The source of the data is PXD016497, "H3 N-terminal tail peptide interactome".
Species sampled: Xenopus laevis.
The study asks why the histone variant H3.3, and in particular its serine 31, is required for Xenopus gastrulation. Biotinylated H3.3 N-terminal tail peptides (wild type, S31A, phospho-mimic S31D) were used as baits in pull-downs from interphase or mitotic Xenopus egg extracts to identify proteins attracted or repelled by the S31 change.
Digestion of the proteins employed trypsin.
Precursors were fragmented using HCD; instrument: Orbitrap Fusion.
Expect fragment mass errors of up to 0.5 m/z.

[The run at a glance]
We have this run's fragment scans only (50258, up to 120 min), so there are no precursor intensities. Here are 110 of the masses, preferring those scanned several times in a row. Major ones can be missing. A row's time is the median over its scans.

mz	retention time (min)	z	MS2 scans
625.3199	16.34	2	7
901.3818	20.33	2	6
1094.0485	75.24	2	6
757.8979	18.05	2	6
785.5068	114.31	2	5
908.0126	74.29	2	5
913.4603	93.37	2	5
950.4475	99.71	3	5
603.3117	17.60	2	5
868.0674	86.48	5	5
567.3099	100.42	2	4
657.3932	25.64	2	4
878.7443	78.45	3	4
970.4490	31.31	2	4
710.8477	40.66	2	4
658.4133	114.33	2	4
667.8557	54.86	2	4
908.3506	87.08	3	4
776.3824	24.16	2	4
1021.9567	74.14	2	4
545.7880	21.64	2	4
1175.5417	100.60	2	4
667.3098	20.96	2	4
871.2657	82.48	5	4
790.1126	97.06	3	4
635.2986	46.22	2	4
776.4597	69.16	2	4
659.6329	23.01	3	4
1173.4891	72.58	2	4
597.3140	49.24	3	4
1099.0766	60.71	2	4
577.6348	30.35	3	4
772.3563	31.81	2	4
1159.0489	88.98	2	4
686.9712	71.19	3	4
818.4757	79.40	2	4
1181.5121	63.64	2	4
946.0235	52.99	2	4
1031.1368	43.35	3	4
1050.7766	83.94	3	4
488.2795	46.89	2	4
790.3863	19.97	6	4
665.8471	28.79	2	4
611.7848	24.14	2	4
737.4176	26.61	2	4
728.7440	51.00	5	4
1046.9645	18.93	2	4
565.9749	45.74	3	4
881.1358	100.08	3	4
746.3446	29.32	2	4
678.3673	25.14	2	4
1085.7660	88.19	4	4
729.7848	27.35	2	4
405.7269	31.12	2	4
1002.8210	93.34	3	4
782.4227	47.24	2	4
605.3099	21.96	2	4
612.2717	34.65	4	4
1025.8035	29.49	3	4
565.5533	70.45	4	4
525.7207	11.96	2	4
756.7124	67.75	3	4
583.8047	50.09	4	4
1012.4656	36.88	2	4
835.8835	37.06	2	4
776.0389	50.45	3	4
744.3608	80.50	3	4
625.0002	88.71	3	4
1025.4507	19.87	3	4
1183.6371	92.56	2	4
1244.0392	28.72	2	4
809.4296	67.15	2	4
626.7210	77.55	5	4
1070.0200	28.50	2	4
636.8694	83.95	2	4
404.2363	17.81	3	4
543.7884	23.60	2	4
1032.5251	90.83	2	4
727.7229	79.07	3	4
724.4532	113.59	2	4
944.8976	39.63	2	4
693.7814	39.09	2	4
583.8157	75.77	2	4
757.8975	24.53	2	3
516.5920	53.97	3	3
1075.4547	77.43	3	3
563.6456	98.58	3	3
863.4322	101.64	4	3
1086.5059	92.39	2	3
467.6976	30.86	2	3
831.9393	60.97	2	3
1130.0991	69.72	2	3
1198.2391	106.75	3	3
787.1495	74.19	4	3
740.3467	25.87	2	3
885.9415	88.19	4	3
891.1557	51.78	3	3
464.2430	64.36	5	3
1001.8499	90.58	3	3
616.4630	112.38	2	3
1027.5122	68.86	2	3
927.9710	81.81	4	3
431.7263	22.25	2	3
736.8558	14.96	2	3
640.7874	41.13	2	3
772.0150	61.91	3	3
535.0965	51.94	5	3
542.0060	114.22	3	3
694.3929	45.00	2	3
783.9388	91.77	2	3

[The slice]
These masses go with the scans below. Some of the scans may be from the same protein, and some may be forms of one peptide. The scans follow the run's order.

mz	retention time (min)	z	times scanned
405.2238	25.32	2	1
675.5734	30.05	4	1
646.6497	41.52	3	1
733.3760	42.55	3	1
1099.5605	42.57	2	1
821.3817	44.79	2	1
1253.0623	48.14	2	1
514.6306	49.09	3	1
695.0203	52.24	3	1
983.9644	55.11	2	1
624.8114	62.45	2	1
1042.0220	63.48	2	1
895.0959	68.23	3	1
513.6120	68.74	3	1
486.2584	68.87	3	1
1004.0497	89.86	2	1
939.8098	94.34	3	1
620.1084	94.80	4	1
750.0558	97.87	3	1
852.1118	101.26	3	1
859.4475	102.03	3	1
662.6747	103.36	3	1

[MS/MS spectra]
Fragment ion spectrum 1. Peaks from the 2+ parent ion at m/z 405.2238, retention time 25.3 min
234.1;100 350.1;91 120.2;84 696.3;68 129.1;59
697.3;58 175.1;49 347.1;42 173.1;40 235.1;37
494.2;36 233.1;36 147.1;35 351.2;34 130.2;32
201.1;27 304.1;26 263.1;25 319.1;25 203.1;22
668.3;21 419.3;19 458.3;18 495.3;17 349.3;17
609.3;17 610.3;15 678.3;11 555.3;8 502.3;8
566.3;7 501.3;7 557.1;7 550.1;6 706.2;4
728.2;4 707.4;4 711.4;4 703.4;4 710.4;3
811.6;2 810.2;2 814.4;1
Peak assignments:
m/z 234.1: y2
m/z 120.2: imm. F
m/z 696.3: y6
m/z 129.1: y1-H2O
m/z 347.1: y3
m/z 173.1: a2
m/z 494.2: y4
m/z 147.1: y1
m/z 201.1: b2
m/z 609.3: y5
m/z 678.3: y6-H2O
Ranked matches:
- ISDFISK, probability 0.95
- LSDFISK, probability 0.05
Source protein: PRA1 family protein (arl6ip5.L, A0A8J0UYX4)

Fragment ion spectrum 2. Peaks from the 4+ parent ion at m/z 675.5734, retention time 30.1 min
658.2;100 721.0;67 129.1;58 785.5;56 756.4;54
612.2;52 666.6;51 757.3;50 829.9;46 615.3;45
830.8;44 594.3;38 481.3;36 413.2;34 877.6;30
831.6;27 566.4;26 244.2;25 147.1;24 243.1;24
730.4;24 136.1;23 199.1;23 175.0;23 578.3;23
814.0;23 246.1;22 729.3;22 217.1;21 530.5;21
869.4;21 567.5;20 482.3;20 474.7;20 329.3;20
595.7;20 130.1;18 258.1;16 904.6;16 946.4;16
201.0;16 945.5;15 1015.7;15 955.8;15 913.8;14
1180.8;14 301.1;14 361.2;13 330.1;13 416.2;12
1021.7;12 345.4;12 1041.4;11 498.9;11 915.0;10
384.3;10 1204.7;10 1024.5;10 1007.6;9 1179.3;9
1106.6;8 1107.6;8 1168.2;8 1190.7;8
Peak assignments:
m/z 658.2: y6
m/z 721.0: b13 2+
m/z 129.1: y1-H2O
m/z 785.5: b14 2+
m/z 481.3: b13 3+
m/z 877.6: b16 2+
m/z 147.1: y1
m/z 730.4: y14 2+
m/z 814.0: b15 2+
m/z 246.1: y2
m/z 729.3: y7
m/z 217.1: a2
m/z 945.5: y9
m/z 301.1: b5 2+
m/z 361.2: y3
m/z 1021.7: b19 2+
Ranked matches:
- DESIRVTHESSAQEGQSEAPSIDVK, probability 0.99
Source protein: Ubiquitin carboxyl-terminal hydrolase (uchl3.L, Q5XHE2)

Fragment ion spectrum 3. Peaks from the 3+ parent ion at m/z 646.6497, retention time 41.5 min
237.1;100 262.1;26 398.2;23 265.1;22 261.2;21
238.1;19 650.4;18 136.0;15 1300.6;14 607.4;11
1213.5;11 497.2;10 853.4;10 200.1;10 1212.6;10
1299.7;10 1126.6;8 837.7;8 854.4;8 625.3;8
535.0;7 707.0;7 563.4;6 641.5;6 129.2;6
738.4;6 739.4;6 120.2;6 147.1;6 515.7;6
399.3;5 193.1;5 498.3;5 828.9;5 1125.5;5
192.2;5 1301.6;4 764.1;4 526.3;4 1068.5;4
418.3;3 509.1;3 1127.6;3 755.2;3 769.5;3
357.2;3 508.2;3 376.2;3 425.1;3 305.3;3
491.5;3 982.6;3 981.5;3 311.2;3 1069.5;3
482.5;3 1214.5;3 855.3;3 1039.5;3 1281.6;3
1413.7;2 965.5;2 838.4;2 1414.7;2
Peak assignments:
m/z 237.1: a2
m/z 398.2: y4
m/z 265.1: b2
m/z 261.2: y3
m/z 650.4: y13 2+
m/z 136.0: imm. Y
m/z 497.2: y5
m/z 853.4: y8
m/z 200.1: y4 2+
m/z 1212.6: y12
m/z 1299.7: y13
m/z 837.7: y16 2+
m/z 625.3: y6
m/z 707.0: y14 2+
m/z 563.4: y11 2+
m/z 129.2: y1-H2O
m/z 738.4: y7
m/z 120.2: imm. F
m/z 147.1: y1
m/z 399.3: y4 M+1
m/z 1125.5: y11
m/z 764.1: y15 2+
m/z 526.3: b4
m/z 509.1: b4-NH3
m/z 508.2: b4-H2O
m/z 491.5: y9 2+
m/z 981.5: y9
m/z 1281.6: y13-H2O
Ranked matches:
- TYFNLSSGSQDLQVHGGK, probability 0.50
- TYFNLSSGSQDIQVHGGK, probability 0.50
Source protein: Globin domain-containing protein (XELAEV_18045095mg, A0A974BZX8)

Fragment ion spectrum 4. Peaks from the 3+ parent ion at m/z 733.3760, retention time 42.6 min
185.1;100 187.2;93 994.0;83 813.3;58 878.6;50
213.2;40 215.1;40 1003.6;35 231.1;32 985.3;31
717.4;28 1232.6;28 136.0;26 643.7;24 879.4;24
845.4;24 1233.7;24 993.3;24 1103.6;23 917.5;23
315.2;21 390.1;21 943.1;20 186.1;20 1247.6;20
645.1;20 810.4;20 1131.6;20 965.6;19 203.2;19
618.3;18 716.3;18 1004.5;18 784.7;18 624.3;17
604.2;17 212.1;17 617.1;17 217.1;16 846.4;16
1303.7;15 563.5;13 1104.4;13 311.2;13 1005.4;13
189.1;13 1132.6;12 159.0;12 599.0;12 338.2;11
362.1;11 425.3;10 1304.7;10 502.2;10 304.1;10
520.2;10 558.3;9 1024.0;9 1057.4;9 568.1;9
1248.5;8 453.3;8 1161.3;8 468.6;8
Peak assignments:
m/z 185.1: a2
m/z 813.3: y16 2+
m/z 878.6: y17 2+
m/z 213.2: b2
m/z 1003.6: y10
m/z 1232.6: y12
m/z 136.0: imm. Y
m/z 845.4: y8
m/z 1233.7: y12 M+1
m/z 315.2: y3
m/z 943.1: y18 2+
m/z 1131.6: y11
m/z 1004.5: y10 M+1
m/z 784.7: y15 2+
m/z 617.1: y12 2+
m/z 846.4: y8 M+1
m/z 1303.7: y13
m/z 1132.6: y11 M+1
m/z 425.3: b4-H2O
m/z 1304.7: y13 M+1
m/z 502.2: y10 2+
m/z 558.3: y5
m/z 453.3: y4-H2O
Ranked matches:
- LVTEMGTYATQSALSSSRPAK, probability 0.99
Source protein: a variant or close relative of Coatomer subunit beta (copb1.L, Q6GNR5)

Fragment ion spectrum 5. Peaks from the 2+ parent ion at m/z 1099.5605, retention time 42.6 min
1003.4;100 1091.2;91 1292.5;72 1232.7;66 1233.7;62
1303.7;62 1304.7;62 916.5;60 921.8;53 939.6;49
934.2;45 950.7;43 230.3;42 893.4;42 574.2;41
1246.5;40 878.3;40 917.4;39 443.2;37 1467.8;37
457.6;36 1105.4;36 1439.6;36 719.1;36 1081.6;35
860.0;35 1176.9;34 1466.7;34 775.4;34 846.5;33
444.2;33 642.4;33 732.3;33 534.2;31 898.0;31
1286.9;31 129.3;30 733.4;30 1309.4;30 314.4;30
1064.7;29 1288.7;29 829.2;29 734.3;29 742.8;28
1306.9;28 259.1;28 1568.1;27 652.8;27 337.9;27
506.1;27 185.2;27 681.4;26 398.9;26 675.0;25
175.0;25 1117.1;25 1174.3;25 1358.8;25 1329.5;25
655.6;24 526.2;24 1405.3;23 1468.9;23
Same neutral mass as scan 4, at another charge and at about the same time. The peaks in common include scan 4's y10, y12 and y13.
Peak assignments:
m/z 1003.4: y10
m/z 1232.7: y12
m/z 1233.7: y12 M+1
m/z 1303.7: y13
m/z 1304.7: y13 M+1
m/z 916.5: y9
m/z 574.2: b5
m/z 917.4: y9 M+1
m/z 443.2: b4
m/z 1467.8: y14 M+1
m/z 1466.7: y14
m/z 732.3: y7 or b7
m/z 652.8: y13 2+
m/z 185.2: a2
Ranked matches:
- LVTEMGTYATQSALSSSRPAK, probability 0.99
Source protein: a variant or close relative of Coatomer subunit beta (copb1.L, Q6GNR5)

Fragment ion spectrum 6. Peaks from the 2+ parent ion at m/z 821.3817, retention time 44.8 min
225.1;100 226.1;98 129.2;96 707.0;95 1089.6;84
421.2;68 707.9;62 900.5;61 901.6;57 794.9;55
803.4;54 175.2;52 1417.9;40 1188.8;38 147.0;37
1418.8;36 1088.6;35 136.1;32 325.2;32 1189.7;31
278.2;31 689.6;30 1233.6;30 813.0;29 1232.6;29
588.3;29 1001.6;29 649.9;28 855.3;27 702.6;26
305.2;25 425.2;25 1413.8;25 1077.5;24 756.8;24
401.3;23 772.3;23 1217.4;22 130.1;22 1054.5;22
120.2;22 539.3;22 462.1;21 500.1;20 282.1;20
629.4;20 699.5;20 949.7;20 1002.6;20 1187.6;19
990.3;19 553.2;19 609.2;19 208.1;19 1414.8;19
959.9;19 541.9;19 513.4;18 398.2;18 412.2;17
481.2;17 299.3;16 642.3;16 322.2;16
Peak assignments:
m/z 225.1: b2
m/z 129.2: y1-H2O
m/z 1417.9: y12
m/z 147.0: y1
m/z 1418.8: y12 M+1
m/z 136.1: imm. Y
m/z 278.2: y2
m/z 1232.6: y10
m/z 588.3: y4
m/z 425.2: y3
m/z 1217.4: b11
m/z 1054.5: b10
m/z 120.2: imm. F
m/z 539.3: b5
m/z 282.1: b3
m/z 990.3: y8
m/z 609.2: b11 2+
Ranked matches:
- SHGQELDSSIYFMK, probability 0.99
Source protein: Ubiquitin carboxyl-terminal hydrolase (uchl3.L, Q5XHE2)

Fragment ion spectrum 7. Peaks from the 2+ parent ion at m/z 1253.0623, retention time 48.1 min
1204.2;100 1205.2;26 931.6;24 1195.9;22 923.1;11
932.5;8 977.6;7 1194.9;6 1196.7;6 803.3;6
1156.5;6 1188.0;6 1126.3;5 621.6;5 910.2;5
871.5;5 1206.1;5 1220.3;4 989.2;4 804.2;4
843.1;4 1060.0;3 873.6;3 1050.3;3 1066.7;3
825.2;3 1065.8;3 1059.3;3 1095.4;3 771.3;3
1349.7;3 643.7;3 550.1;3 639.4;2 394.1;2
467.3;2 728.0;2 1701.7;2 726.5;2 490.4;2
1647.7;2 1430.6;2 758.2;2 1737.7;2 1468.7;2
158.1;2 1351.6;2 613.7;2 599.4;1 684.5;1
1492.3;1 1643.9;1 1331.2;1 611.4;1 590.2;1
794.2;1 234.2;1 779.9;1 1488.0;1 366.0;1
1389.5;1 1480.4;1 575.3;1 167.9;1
Peak assignments: none made
Ranked matches: unidentified

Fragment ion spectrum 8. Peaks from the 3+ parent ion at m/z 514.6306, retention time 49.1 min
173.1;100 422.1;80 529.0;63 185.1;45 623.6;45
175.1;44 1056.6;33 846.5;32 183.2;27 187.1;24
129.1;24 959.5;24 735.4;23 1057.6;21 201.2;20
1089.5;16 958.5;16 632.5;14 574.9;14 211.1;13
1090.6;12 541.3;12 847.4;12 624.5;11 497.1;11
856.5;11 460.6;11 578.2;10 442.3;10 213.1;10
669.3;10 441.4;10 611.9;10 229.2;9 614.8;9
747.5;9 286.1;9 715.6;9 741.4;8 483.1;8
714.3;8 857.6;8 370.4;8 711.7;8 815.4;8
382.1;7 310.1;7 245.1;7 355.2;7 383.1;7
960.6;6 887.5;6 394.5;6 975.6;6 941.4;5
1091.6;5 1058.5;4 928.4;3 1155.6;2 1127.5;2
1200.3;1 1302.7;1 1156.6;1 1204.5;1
Peak assignments:
m/z 173.1: a2
m/z 529.0: y9 2+
m/z 1056.6: y9
m/z 846.5: y7
m/z 183.2: b2-H2O
m/z 129.1: y1-H2O
m/z 959.5: y8
m/z 1057.6: y9 M+1
m/z 201.2: b2
m/z 847.4: y7 M+1
m/z 578.2: y10 2+ or b11 2+
m/z 747.5: y6
m/z 370.4: y3-H2O
m/z 960.6: y8 M+1
m/z 1155.6: y10
m/z 1156.6: y10 M+1
Ranked matches:
- SLGEVPIVETELKK, probability 0.95
Source protein: Coatomer subunit beta (copb1.L, Q6GNR5)

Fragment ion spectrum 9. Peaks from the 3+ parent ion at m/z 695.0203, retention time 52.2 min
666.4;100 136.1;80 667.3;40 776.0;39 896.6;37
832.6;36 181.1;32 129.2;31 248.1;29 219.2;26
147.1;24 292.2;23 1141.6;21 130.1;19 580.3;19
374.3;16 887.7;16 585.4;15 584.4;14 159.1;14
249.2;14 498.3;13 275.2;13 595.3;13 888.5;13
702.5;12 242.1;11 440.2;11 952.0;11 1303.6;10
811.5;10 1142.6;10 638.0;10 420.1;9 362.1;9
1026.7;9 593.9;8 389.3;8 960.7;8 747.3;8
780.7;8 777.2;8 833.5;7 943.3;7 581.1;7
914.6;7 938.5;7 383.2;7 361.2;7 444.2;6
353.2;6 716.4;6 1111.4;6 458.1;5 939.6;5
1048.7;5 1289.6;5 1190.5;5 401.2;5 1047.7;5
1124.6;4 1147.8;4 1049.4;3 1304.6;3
Peak assignments:
m/z 136.1: imm. Y
m/z 776.0: y14 2+
m/z 896.6: y16 2+
m/z 832.6: y15 2+
m/z 181.1: y3 2+
m/z 129.2: y1-H2O
m/z 248.1: y2
m/z 147.1: y1
m/z 292.2: b2
m/z 1141.6: y11-H2O
m/z 580.3: y11 2+
m/z 275.2: b2-NH3
m/z 702.5: y13 2+
m/z 1142.6: y11-H2O M+1
m/z 638.0: y12 2+
m/z 420.1: b3
m/z 960.7: y17 2+
m/z 361.2: y3
m/z 353.2: y7 2+
Ranked matches:
- YQQLFEDLRGQSDAAITK, probability 0.99
Source protein: DNA replication licensing factor mcm4-B (mcm4-b, P30664) (or a close relative)

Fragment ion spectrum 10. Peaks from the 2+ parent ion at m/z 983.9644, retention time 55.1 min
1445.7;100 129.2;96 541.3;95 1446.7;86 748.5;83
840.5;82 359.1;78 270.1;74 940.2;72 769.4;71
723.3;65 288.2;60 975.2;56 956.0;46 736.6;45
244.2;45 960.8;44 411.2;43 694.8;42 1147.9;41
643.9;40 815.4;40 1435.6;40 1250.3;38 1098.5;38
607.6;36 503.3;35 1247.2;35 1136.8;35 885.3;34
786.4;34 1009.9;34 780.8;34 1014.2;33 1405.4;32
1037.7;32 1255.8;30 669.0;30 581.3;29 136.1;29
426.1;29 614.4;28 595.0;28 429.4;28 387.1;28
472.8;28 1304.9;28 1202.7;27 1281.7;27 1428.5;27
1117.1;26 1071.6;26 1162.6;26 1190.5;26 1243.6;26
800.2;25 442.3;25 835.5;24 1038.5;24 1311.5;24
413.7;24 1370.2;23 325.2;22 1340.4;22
Peak assignments:
m/z 1445.7: y12
m/z 129.2: y1-H2O
m/z 1446.7: y12 M+1
m/z 840.5: y7
m/z 359.1: b4
m/z 270.1: b3-H2O
m/z 723.3: y12 2+
m/z 288.2: b3
m/z 975.2: precursor-H2O 2+
m/z 136.1: imm. Y
Ranked matches:
- DTAAYPEEHLYVMVNSK, probability 0.90
Source protein: Methylosome subunit pICln (clns1a.L, Q6NRW7)

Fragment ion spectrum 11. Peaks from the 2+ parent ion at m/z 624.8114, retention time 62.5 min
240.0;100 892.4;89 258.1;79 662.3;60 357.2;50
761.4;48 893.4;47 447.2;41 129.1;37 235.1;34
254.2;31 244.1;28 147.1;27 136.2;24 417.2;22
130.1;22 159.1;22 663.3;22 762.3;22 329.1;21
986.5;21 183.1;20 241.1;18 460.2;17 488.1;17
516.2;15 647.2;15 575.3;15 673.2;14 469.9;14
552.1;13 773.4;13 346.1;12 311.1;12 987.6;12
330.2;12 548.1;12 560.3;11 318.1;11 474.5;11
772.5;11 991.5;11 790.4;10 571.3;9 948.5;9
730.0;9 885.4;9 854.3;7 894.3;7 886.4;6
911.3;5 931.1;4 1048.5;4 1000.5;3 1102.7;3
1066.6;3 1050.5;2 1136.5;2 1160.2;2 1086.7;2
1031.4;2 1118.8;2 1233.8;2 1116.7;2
Peak assignments:
m/z 240.0: b3-H2O
m/z 892.4: y8
m/z 258.1: b3
m/z 662.3: y6
m/z 357.2: b4
m/z 761.4: y7
m/z 893.4: y8 M+1
m/z 447.2: y8 2+
m/z 129.1: y1-H2O
m/z 147.1: y1
m/z 663.3: y6 M+1
m/z 762.3: y7 M+1
m/z 329.1: a4
m/z 183.1: b2-H2O
m/z 460.2: y4
m/z 488.1: b5
m/z 575.3: y5
m/z 991.5: y9
m/z 1048.5: y10
m/z 1102.7: b11
m/z 1031.4: y10-NH3
Ranked matches:
- (ac)-ASGVMVSDDVVK, probability 0.99
Source protein: Cofilin-1-B (cfl1-b, P45593)

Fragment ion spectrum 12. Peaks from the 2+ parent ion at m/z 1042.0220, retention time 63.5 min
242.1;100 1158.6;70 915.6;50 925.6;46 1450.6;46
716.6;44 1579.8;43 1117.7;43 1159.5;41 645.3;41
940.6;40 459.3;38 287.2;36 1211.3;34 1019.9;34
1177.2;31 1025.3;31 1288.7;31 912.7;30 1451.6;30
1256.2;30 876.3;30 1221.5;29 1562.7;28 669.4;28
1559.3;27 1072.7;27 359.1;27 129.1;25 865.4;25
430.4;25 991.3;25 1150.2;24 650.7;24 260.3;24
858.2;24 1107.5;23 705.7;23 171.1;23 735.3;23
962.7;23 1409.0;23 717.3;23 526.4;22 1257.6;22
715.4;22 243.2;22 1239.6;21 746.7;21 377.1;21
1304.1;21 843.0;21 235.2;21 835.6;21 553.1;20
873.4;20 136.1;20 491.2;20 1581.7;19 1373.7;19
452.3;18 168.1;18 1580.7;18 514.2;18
Peak assignments:
m/z 242.1: b3
m/z 1158.6: y11
m/z 915.6: y9
m/z 925.6: b8
m/z 1450.6: y13
m/z 716.6: y7
m/z 1579.8: y14
m/z 1159.5: y11 M+1
m/z 645.3: y6
m/z 1451.6: y13 M+1
m/z 1221.5: b11-H2O
m/z 1562.7: y14-NH3
m/z 359.1: y3
m/z 129.1: y1-H2O
m/z 430.4: y4
m/z 260.3: y2
m/z 171.1: b2
m/z 1239.6: b11
m/z 377.1: a4
m/z 136.1: imm. Y
m/z 1580.7: y14 M+1
Ranked matches:
- GLAYVEYENEAQASQAVLK, probability 0.99
Source protein: Spliceosome associated factor 3, U4/U6 recycling protein (sart3.L, A0A974I575)

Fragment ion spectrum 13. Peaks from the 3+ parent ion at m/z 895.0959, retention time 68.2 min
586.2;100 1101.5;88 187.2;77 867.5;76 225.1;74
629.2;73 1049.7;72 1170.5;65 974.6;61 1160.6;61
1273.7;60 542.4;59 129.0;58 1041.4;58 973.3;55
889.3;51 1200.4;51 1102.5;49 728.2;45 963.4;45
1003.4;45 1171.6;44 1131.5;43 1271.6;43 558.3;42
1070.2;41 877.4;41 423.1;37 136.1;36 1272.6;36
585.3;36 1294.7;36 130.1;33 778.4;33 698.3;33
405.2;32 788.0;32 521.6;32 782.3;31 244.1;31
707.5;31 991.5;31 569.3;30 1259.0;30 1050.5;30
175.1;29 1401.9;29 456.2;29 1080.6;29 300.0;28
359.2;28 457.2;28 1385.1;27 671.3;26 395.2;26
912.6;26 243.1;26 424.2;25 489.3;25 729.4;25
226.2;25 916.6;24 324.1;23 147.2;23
Peak assignments:
m/z 586.2: b5
m/z 1101.5: y9
m/z 225.1: b2
m/z 629.2: y5
m/z 1049.7: y18 2+
m/z 1170.5: b10
m/z 1273.7: y22 2+
m/z 542.4: y4
m/z 1041.4: b9
m/z 973.3: y8
m/z 889.3: precursor-H2O 3+
m/z 1200.4: y10
m/z 1102.5: y9 M+1
m/z 728.2: y6
m/z 1171.6: b10 M+1
m/z 1271.6: y11
m/z 423.1: b4
m/z 136.1: imm. Y
m/z 1272.6: y11 M+1
m/z 405.2: y3
m/z 175.1: y1
m/z 395.2: a4
m/z 912.6: b8
m/z 729.4: y6 M+1
m/z 324.1: b3
Ranked matches:
- HSVVYPTQEELEAVQNMVSHTER, probability 0.99
Source protein: Interleukin enhancer-binding factor 3-B (ilf3-b, Q6DD04) (or a close relative)

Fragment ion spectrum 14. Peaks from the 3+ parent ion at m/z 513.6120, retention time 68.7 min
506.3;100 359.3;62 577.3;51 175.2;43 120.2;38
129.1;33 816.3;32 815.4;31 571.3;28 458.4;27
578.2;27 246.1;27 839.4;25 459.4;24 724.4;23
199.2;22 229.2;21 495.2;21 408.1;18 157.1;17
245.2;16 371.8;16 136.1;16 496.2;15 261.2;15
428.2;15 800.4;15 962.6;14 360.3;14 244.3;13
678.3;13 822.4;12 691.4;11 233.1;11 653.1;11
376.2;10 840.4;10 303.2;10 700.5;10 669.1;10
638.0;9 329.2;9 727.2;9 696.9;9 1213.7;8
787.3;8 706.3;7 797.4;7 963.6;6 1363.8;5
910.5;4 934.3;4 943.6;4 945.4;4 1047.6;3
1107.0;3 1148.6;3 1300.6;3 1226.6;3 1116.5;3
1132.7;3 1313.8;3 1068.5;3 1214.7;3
Peak assignments:
m/z 506.3: y4
m/z 359.3: y3
m/z 577.3: y5
m/z 175.2: y1
m/z 120.2: imm. F
m/z 815.4: b7
m/z 571.3: b5
m/z 458.4: b4
m/z 246.1: y2
m/z 839.4: y7
m/z 724.4: y6
m/z 408.1: b7 2+
m/z 157.1: y1-H2O
m/z 962.6: b8
m/z 360.3: y3 M+1
m/z 822.4: y7-NH3
m/z 840.4: y7 M+1
m/z 700.5: b6
m/z 329.2: b3
m/z 696.9: y12-H2O 2+
m/z 797.4: b7-H2O
m/z 963.6: b8 M+1
m/z 945.4: b8-NH3
Ranked matches:
- KISEIEDFAFLAR, probability 0.99
Source protein: Erlin-2-B (erlin2-b, Q6DKC0)

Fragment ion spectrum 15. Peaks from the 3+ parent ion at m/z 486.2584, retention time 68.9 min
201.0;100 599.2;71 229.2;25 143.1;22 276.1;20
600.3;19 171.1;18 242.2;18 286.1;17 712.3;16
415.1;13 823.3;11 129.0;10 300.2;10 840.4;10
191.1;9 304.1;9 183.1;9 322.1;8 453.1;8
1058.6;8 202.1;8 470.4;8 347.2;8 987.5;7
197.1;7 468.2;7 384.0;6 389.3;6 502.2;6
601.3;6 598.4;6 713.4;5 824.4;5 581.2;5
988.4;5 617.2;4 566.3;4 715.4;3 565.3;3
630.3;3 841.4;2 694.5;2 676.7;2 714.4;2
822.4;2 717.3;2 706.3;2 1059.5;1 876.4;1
Peak assignments:
m/z 201.0: a2
m/z 599.2: y5
m/z 229.2: b2
m/z 600.3: y5 M+1
m/z 286.1: b3
m/z 712.3: y6
m/z 415.1: y3
m/z 129.0: y1-H2O
m/z 300.2: y5 2+ or b6-H2O 2+
m/z 840.4: y7
m/z 1058.6: y9
m/z 987.5: y8
m/z 502.2: y4
m/z 713.4: y6 M+1
m/z 988.4: y8 M+1
m/z 841.4: y7 M+1
m/z 1059.5: y9 M+1
Ranked matches:
- DLGLAFQIPSHMK, probability 0.99
Source protein: ATP-dependent RNA helicase DDX1 (ddx1, A2VD92)

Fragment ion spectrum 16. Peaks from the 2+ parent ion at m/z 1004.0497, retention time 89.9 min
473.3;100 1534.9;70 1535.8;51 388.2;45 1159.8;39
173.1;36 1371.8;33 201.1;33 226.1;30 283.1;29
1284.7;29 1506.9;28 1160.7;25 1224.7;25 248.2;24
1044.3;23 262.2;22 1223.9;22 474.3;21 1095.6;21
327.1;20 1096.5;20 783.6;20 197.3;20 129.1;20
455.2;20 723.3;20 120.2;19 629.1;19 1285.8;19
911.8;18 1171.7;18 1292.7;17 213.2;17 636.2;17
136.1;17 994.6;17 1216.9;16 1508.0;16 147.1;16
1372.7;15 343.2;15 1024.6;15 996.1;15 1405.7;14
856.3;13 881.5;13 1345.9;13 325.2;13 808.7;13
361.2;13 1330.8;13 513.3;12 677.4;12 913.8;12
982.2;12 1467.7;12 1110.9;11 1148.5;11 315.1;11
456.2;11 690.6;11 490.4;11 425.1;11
Peak assignments:
m/z 473.3: y4
m/z 1534.9: b14
m/z 1535.8: b14 M+1
m/z 1371.8: b13
m/z 1284.7: b12
m/z 1506.9: a14
m/z 248.2: y2
m/z 474.3: y4 M+1
m/z 783.6: y13 2+
m/z 129.1: y1-H2O
m/z 455.2: y4-H2O
m/z 723.3: y6
m/z 120.2: imm. F
m/z 1285.8: b12 M+1
m/z 1171.7: b11
m/z 636.2: y5
m/z 136.1: imm. Y
m/z 147.1: y1
m/z 1372.7: b13 M+1
m/z 1024.6: b10
m/z 513.3: b6
Ranked matches:
- ALGAEALERLFLSYPQTK, probability 0.85
- AIGAEALERLFLSYPQTK, probability 0.15
Source protein: Globin domain-containing protein (XELAEV_18045095mg, A0A974BZX8) (or a close relative)

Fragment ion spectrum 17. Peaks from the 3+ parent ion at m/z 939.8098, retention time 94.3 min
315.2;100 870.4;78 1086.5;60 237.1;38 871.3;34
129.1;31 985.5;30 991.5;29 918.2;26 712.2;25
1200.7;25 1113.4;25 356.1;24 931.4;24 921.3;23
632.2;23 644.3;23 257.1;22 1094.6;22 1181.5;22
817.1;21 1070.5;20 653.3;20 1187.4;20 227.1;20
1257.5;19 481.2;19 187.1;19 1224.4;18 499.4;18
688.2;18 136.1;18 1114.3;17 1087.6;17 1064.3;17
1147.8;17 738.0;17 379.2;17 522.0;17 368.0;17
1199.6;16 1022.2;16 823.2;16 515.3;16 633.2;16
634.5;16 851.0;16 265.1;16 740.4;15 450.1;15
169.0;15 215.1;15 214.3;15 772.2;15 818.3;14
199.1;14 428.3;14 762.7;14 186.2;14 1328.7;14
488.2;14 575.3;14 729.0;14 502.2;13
Peak assignments:
m/z 315.2: y3
m/z 870.4: y8
m/z 1086.5: y10
m/z 237.1: a2
m/z 871.3: y8 M+1
m/z 129.1: y1-H2O
m/z 985.5: y9
m/z 632.2: b6-H2O
m/z 644.3: y6
m/z 136.1: imm. Y
m/z 379.2: b3
m/z 1199.6: y11
m/z 515.3: y5
m/z 265.1: b2
m/z 450.1: b4
m/z 428.3: y4
m/z 1328.7: y12
m/z 729.0: y13 2+
Ranked matches:
- TYNASITLQQQLQELTDPEESIPAK, probability 0.99
Source protein: DNA topoisomerase I (top1.2.S, A0A1L8GF75)

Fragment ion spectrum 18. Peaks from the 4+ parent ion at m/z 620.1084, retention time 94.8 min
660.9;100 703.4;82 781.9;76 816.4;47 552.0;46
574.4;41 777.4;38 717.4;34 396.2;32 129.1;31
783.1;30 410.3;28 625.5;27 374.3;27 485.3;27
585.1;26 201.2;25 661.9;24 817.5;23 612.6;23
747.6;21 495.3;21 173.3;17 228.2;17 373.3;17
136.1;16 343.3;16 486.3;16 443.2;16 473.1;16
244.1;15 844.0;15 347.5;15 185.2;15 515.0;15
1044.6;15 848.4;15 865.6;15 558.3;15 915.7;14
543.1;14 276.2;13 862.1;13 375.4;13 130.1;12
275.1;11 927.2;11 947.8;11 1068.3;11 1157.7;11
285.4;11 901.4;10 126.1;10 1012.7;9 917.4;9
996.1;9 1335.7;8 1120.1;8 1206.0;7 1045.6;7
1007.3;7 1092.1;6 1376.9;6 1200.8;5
Peak assignments:
m/z 129.1: y1-H2O
m/z 373.3: b4
m/z 185.2: b2
m/z 848.4: a8
m/z 275.1: y2
Ranked matches:
- LASTLNFEVKSVPPVQALPNPKK, probability 0.90
Source protein: Intermediate filament protein ON3 (krt8.2.L, A0A1L8EVH5)

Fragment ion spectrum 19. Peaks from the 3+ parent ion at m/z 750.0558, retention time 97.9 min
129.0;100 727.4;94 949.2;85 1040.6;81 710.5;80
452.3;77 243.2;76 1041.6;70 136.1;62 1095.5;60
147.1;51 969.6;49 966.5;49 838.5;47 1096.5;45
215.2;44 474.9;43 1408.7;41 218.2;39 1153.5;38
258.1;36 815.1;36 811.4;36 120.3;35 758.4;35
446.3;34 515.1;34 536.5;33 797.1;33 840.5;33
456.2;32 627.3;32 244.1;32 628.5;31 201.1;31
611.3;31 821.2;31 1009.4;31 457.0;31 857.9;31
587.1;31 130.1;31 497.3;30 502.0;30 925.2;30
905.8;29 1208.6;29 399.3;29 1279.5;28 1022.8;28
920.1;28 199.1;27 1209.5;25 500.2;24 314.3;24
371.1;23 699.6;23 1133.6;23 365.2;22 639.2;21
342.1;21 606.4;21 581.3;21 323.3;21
Peak assignments:
m/z 727.4: b7
m/z 1040.6: b10
m/z 452.3: y4
m/z 1095.5: y9
m/z 147.1: y1
m/z 969.6: b9
m/z 966.5: y8
m/z 838.5: y7
m/z 1096.5: y9 M+1
m/z 1408.7: y12
m/z 218.2: y2
m/z 258.1: b5 2+
m/z 120.3: imm. F
m/z 515.1: b5
m/z 840.5: b8
m/z 611.3: b6-NH3
m/z 497.3: b5-H2O
m/z 1208.6: y10
m/z 1279.5: y11
m/z 1209.5: y10 M+1
m/z 365.2: y3
m/z 581.3: y5
Ranked matches:
- KTPMGIVLEALEQQEESFAK, probability 0.99
Source protein: PRA1 family protein (arl6ip5.L, A0A8J0UYX4)

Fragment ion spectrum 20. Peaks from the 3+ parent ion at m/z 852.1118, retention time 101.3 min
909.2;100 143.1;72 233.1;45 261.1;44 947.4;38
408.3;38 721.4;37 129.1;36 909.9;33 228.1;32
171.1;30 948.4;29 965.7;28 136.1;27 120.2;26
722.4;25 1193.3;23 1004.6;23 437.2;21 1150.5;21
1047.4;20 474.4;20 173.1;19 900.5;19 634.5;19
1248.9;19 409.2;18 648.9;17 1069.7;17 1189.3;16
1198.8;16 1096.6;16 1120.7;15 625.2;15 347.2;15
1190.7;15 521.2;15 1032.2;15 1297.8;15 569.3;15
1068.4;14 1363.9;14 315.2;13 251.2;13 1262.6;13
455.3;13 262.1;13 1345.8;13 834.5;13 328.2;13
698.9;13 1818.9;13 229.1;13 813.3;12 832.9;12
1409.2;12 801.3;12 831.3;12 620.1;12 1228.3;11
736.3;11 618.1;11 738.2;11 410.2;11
Peak assignments:
m/z 909.2: y16 2+
m/z 143.1: a2
m/z 261.1: y2
m/z 947.4: y8
m/z 408.3: y3
m/z 721.4: y6
m/z 129.1: y1-H2O
m/z 228.1: b3
m/z 171.1: b2
m/z 948.4: y8 M+1
m/z 965.7: y17 2+
m/z 136.1: imm. Y
m/z 1004.6: y9
m/z 1047.4: y18 2+
m/z 474.4: y8 2+
m/z 634.5: y5
m/z 625.2: b6 or y11 2+
m/z 521.2: y4
m/z 834.5: y7
Ranked matches:
- AVGFSYIPNNKDEDGLISLIFNK, probability 0.98
Source protein: 54 kDa nucleoporin (nup54.S, A0A8J1LKZ2)

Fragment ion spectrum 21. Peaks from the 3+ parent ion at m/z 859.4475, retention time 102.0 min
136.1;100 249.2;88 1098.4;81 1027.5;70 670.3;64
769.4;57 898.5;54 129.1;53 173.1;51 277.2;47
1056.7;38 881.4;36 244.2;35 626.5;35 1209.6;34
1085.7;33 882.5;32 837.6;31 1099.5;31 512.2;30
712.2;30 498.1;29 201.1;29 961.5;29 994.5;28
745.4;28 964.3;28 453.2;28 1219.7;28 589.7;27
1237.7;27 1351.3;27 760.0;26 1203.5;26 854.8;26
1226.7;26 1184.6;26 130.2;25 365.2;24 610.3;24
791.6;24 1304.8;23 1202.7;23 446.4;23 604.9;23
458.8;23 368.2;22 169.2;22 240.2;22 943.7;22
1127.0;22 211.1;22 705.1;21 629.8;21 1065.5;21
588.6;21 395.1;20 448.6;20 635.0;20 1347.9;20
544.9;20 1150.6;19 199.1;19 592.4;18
Peak assignments:
m/z 136.1: imm. Y
m/z 249.2: a2
m/z 1098.4: y10
m/z 1027.5: y9
m/z 670.3: y6
m/z 769.4: y7
m/z 898.5: y8
m/z 129.1: y1-H2O
m/z 277.2: b2
m/z 1099.5: y10 M+1
m/z 512.2: y4
m/z 1237.7: b11
m/z 1226.7: y11
m/z 365.2: y3
m/z 610.3: b11-H2O 2+
m/z 604.9: y11-H2O 2+
m/z 705.1: y13-H2O 2+
m/z 1150.6: b10 or y21 2+
Ranked matches:
- LYYDGKPLSLSLQAEEVASFFAK, probability 0.99
Source protein: DNA topoisomerase I (top1.2.S, A0A1L8GF75)

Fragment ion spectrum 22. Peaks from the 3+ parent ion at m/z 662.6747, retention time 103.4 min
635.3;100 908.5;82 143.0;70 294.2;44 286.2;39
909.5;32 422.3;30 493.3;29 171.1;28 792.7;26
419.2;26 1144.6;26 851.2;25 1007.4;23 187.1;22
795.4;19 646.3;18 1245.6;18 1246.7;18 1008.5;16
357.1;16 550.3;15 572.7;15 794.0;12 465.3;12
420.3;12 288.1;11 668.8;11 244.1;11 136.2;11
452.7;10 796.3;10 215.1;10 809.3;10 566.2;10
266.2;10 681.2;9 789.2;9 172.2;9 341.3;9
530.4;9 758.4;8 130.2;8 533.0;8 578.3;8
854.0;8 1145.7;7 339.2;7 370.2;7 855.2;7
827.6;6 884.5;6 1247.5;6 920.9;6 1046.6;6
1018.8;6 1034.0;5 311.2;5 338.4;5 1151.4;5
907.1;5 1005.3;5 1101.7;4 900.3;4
Peak assignments:
m/z 908.5: y7
m/z 143.0: a2
m/z 286.2: b3
m/z 909.5: y7 M+1
m/z 171.1: b2
m/z 419.2: y3
m/z 1144.6: y9
m/z 851.2: y14 2+
m/z 1007.4: y8
m/z 795.4: y6
m/z 1245.6: y10
m/z 1008.5: y8 M+1
m/z 572.7: y9 2+
m/z 796.3: y6 M+1
m/z 341.3: y5 2+
m/z 1145.7: y9 M+1
Ranked matches:
- GLDVQDITHVLNFDFPR, probability 0.99
Source protein: RNA helicase (ddx43.L, A0A8J1KNZ3)

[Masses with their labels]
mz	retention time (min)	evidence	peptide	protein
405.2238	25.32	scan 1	ISDFISK	arl6ip5.L
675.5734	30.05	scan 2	DESIRVTHESSAQEGQSEAPSIDVK	uchl3.L
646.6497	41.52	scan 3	TYFNLSSGSQDLQVHGGK (I or L uncertain)	Globin domain-containing protein (A0A974BZX8)
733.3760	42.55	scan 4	LVTEMGTYATQSALSSSRPAK	a variant or close relative of copb1.L
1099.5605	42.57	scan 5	LVTEMGTYATQSALSSSRPAK	a variant or close relative of copb1.L
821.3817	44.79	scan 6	SHGQELDSSIYFMK	uchl3.L
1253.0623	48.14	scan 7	not assigned	-
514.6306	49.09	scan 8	SLGEVPIVETELKK	copb1.L
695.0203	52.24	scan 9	YQQLFEDLRGQSDAAITK	mcm4-b (or a close relative)
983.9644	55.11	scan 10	DTAAYPEEHLYVMVNSK	clns1a.L
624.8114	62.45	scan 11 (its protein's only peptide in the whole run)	(ac)-ASGVMVSDDVVK	cfl1-b (rests on one peptide)
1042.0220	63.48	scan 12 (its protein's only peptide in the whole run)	GLAYVEYENEAQASQAVLK	sart3.L (rests on one peptide)
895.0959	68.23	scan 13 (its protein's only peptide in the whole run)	HSVVYPTQEELEAVQNMVSHTER	ilf3-b (or a close relative) (rests on one peptide)
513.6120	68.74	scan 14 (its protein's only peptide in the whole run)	KISEIEDFAFLAR	erlin2-b (rests on one peptide)
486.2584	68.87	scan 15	DLGLAFQIPSHMK	ddx1
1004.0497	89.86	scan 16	ALGAEALERLFLSYPQTK	Globin domain-containing protein (A0A974BZX8) (or a close relative)
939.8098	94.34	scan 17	TYNASITLQQQLQELTDPEESIPAK	top1.2.S
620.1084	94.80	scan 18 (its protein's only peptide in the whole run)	LASTLNFEVKSVPPVQALPNPKK	krt8.2.L (rests on one peptide)
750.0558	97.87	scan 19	KTPMGIVLEALEQQEESFAK	arl6ip5.L
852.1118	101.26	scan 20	AVGFSYIPNNKDEDGLISLIFNK	nup54.S
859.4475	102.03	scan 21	LYYDGKPLSLSLQAEEVASFFAK	top1.2.S
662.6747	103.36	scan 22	GLDVQDITHVLNFDFPR	ddx43.L

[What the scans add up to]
- Scans 1 and 19: 2 peptides of PRA1 family protein (arl6ip5.L, A0A8J0UYX4). These scans cover residues 202-228 of its 231 residues.
- Scans 2 and 6: 2 peptides of Ubiquitin carboxyl-terminal hydrolase (uchl3.L, Q5XHE2). These scans cover residues 75-88 and 141-165 of its 230 residues.
- Scans 3 and 16: 2 peptides of Globin domain-containing protein (XELAEV_18045095mg, A0A974BZX8). These scans cover residues 24-59 of its 139 residues. 1 of the peptides could also come from a close relative.
- Scans 4, 5 and 8: 2 peptides of Coatomer subunit beta (copb1.L, Q6GNR5) or of its close relatives.
- Scans 17 and 21: 2 peptides of DNA topoisomerase I (top1.2.S, A0A1L8GF75). These scans cover residues 245-267 and 596-620 of its 770 residues.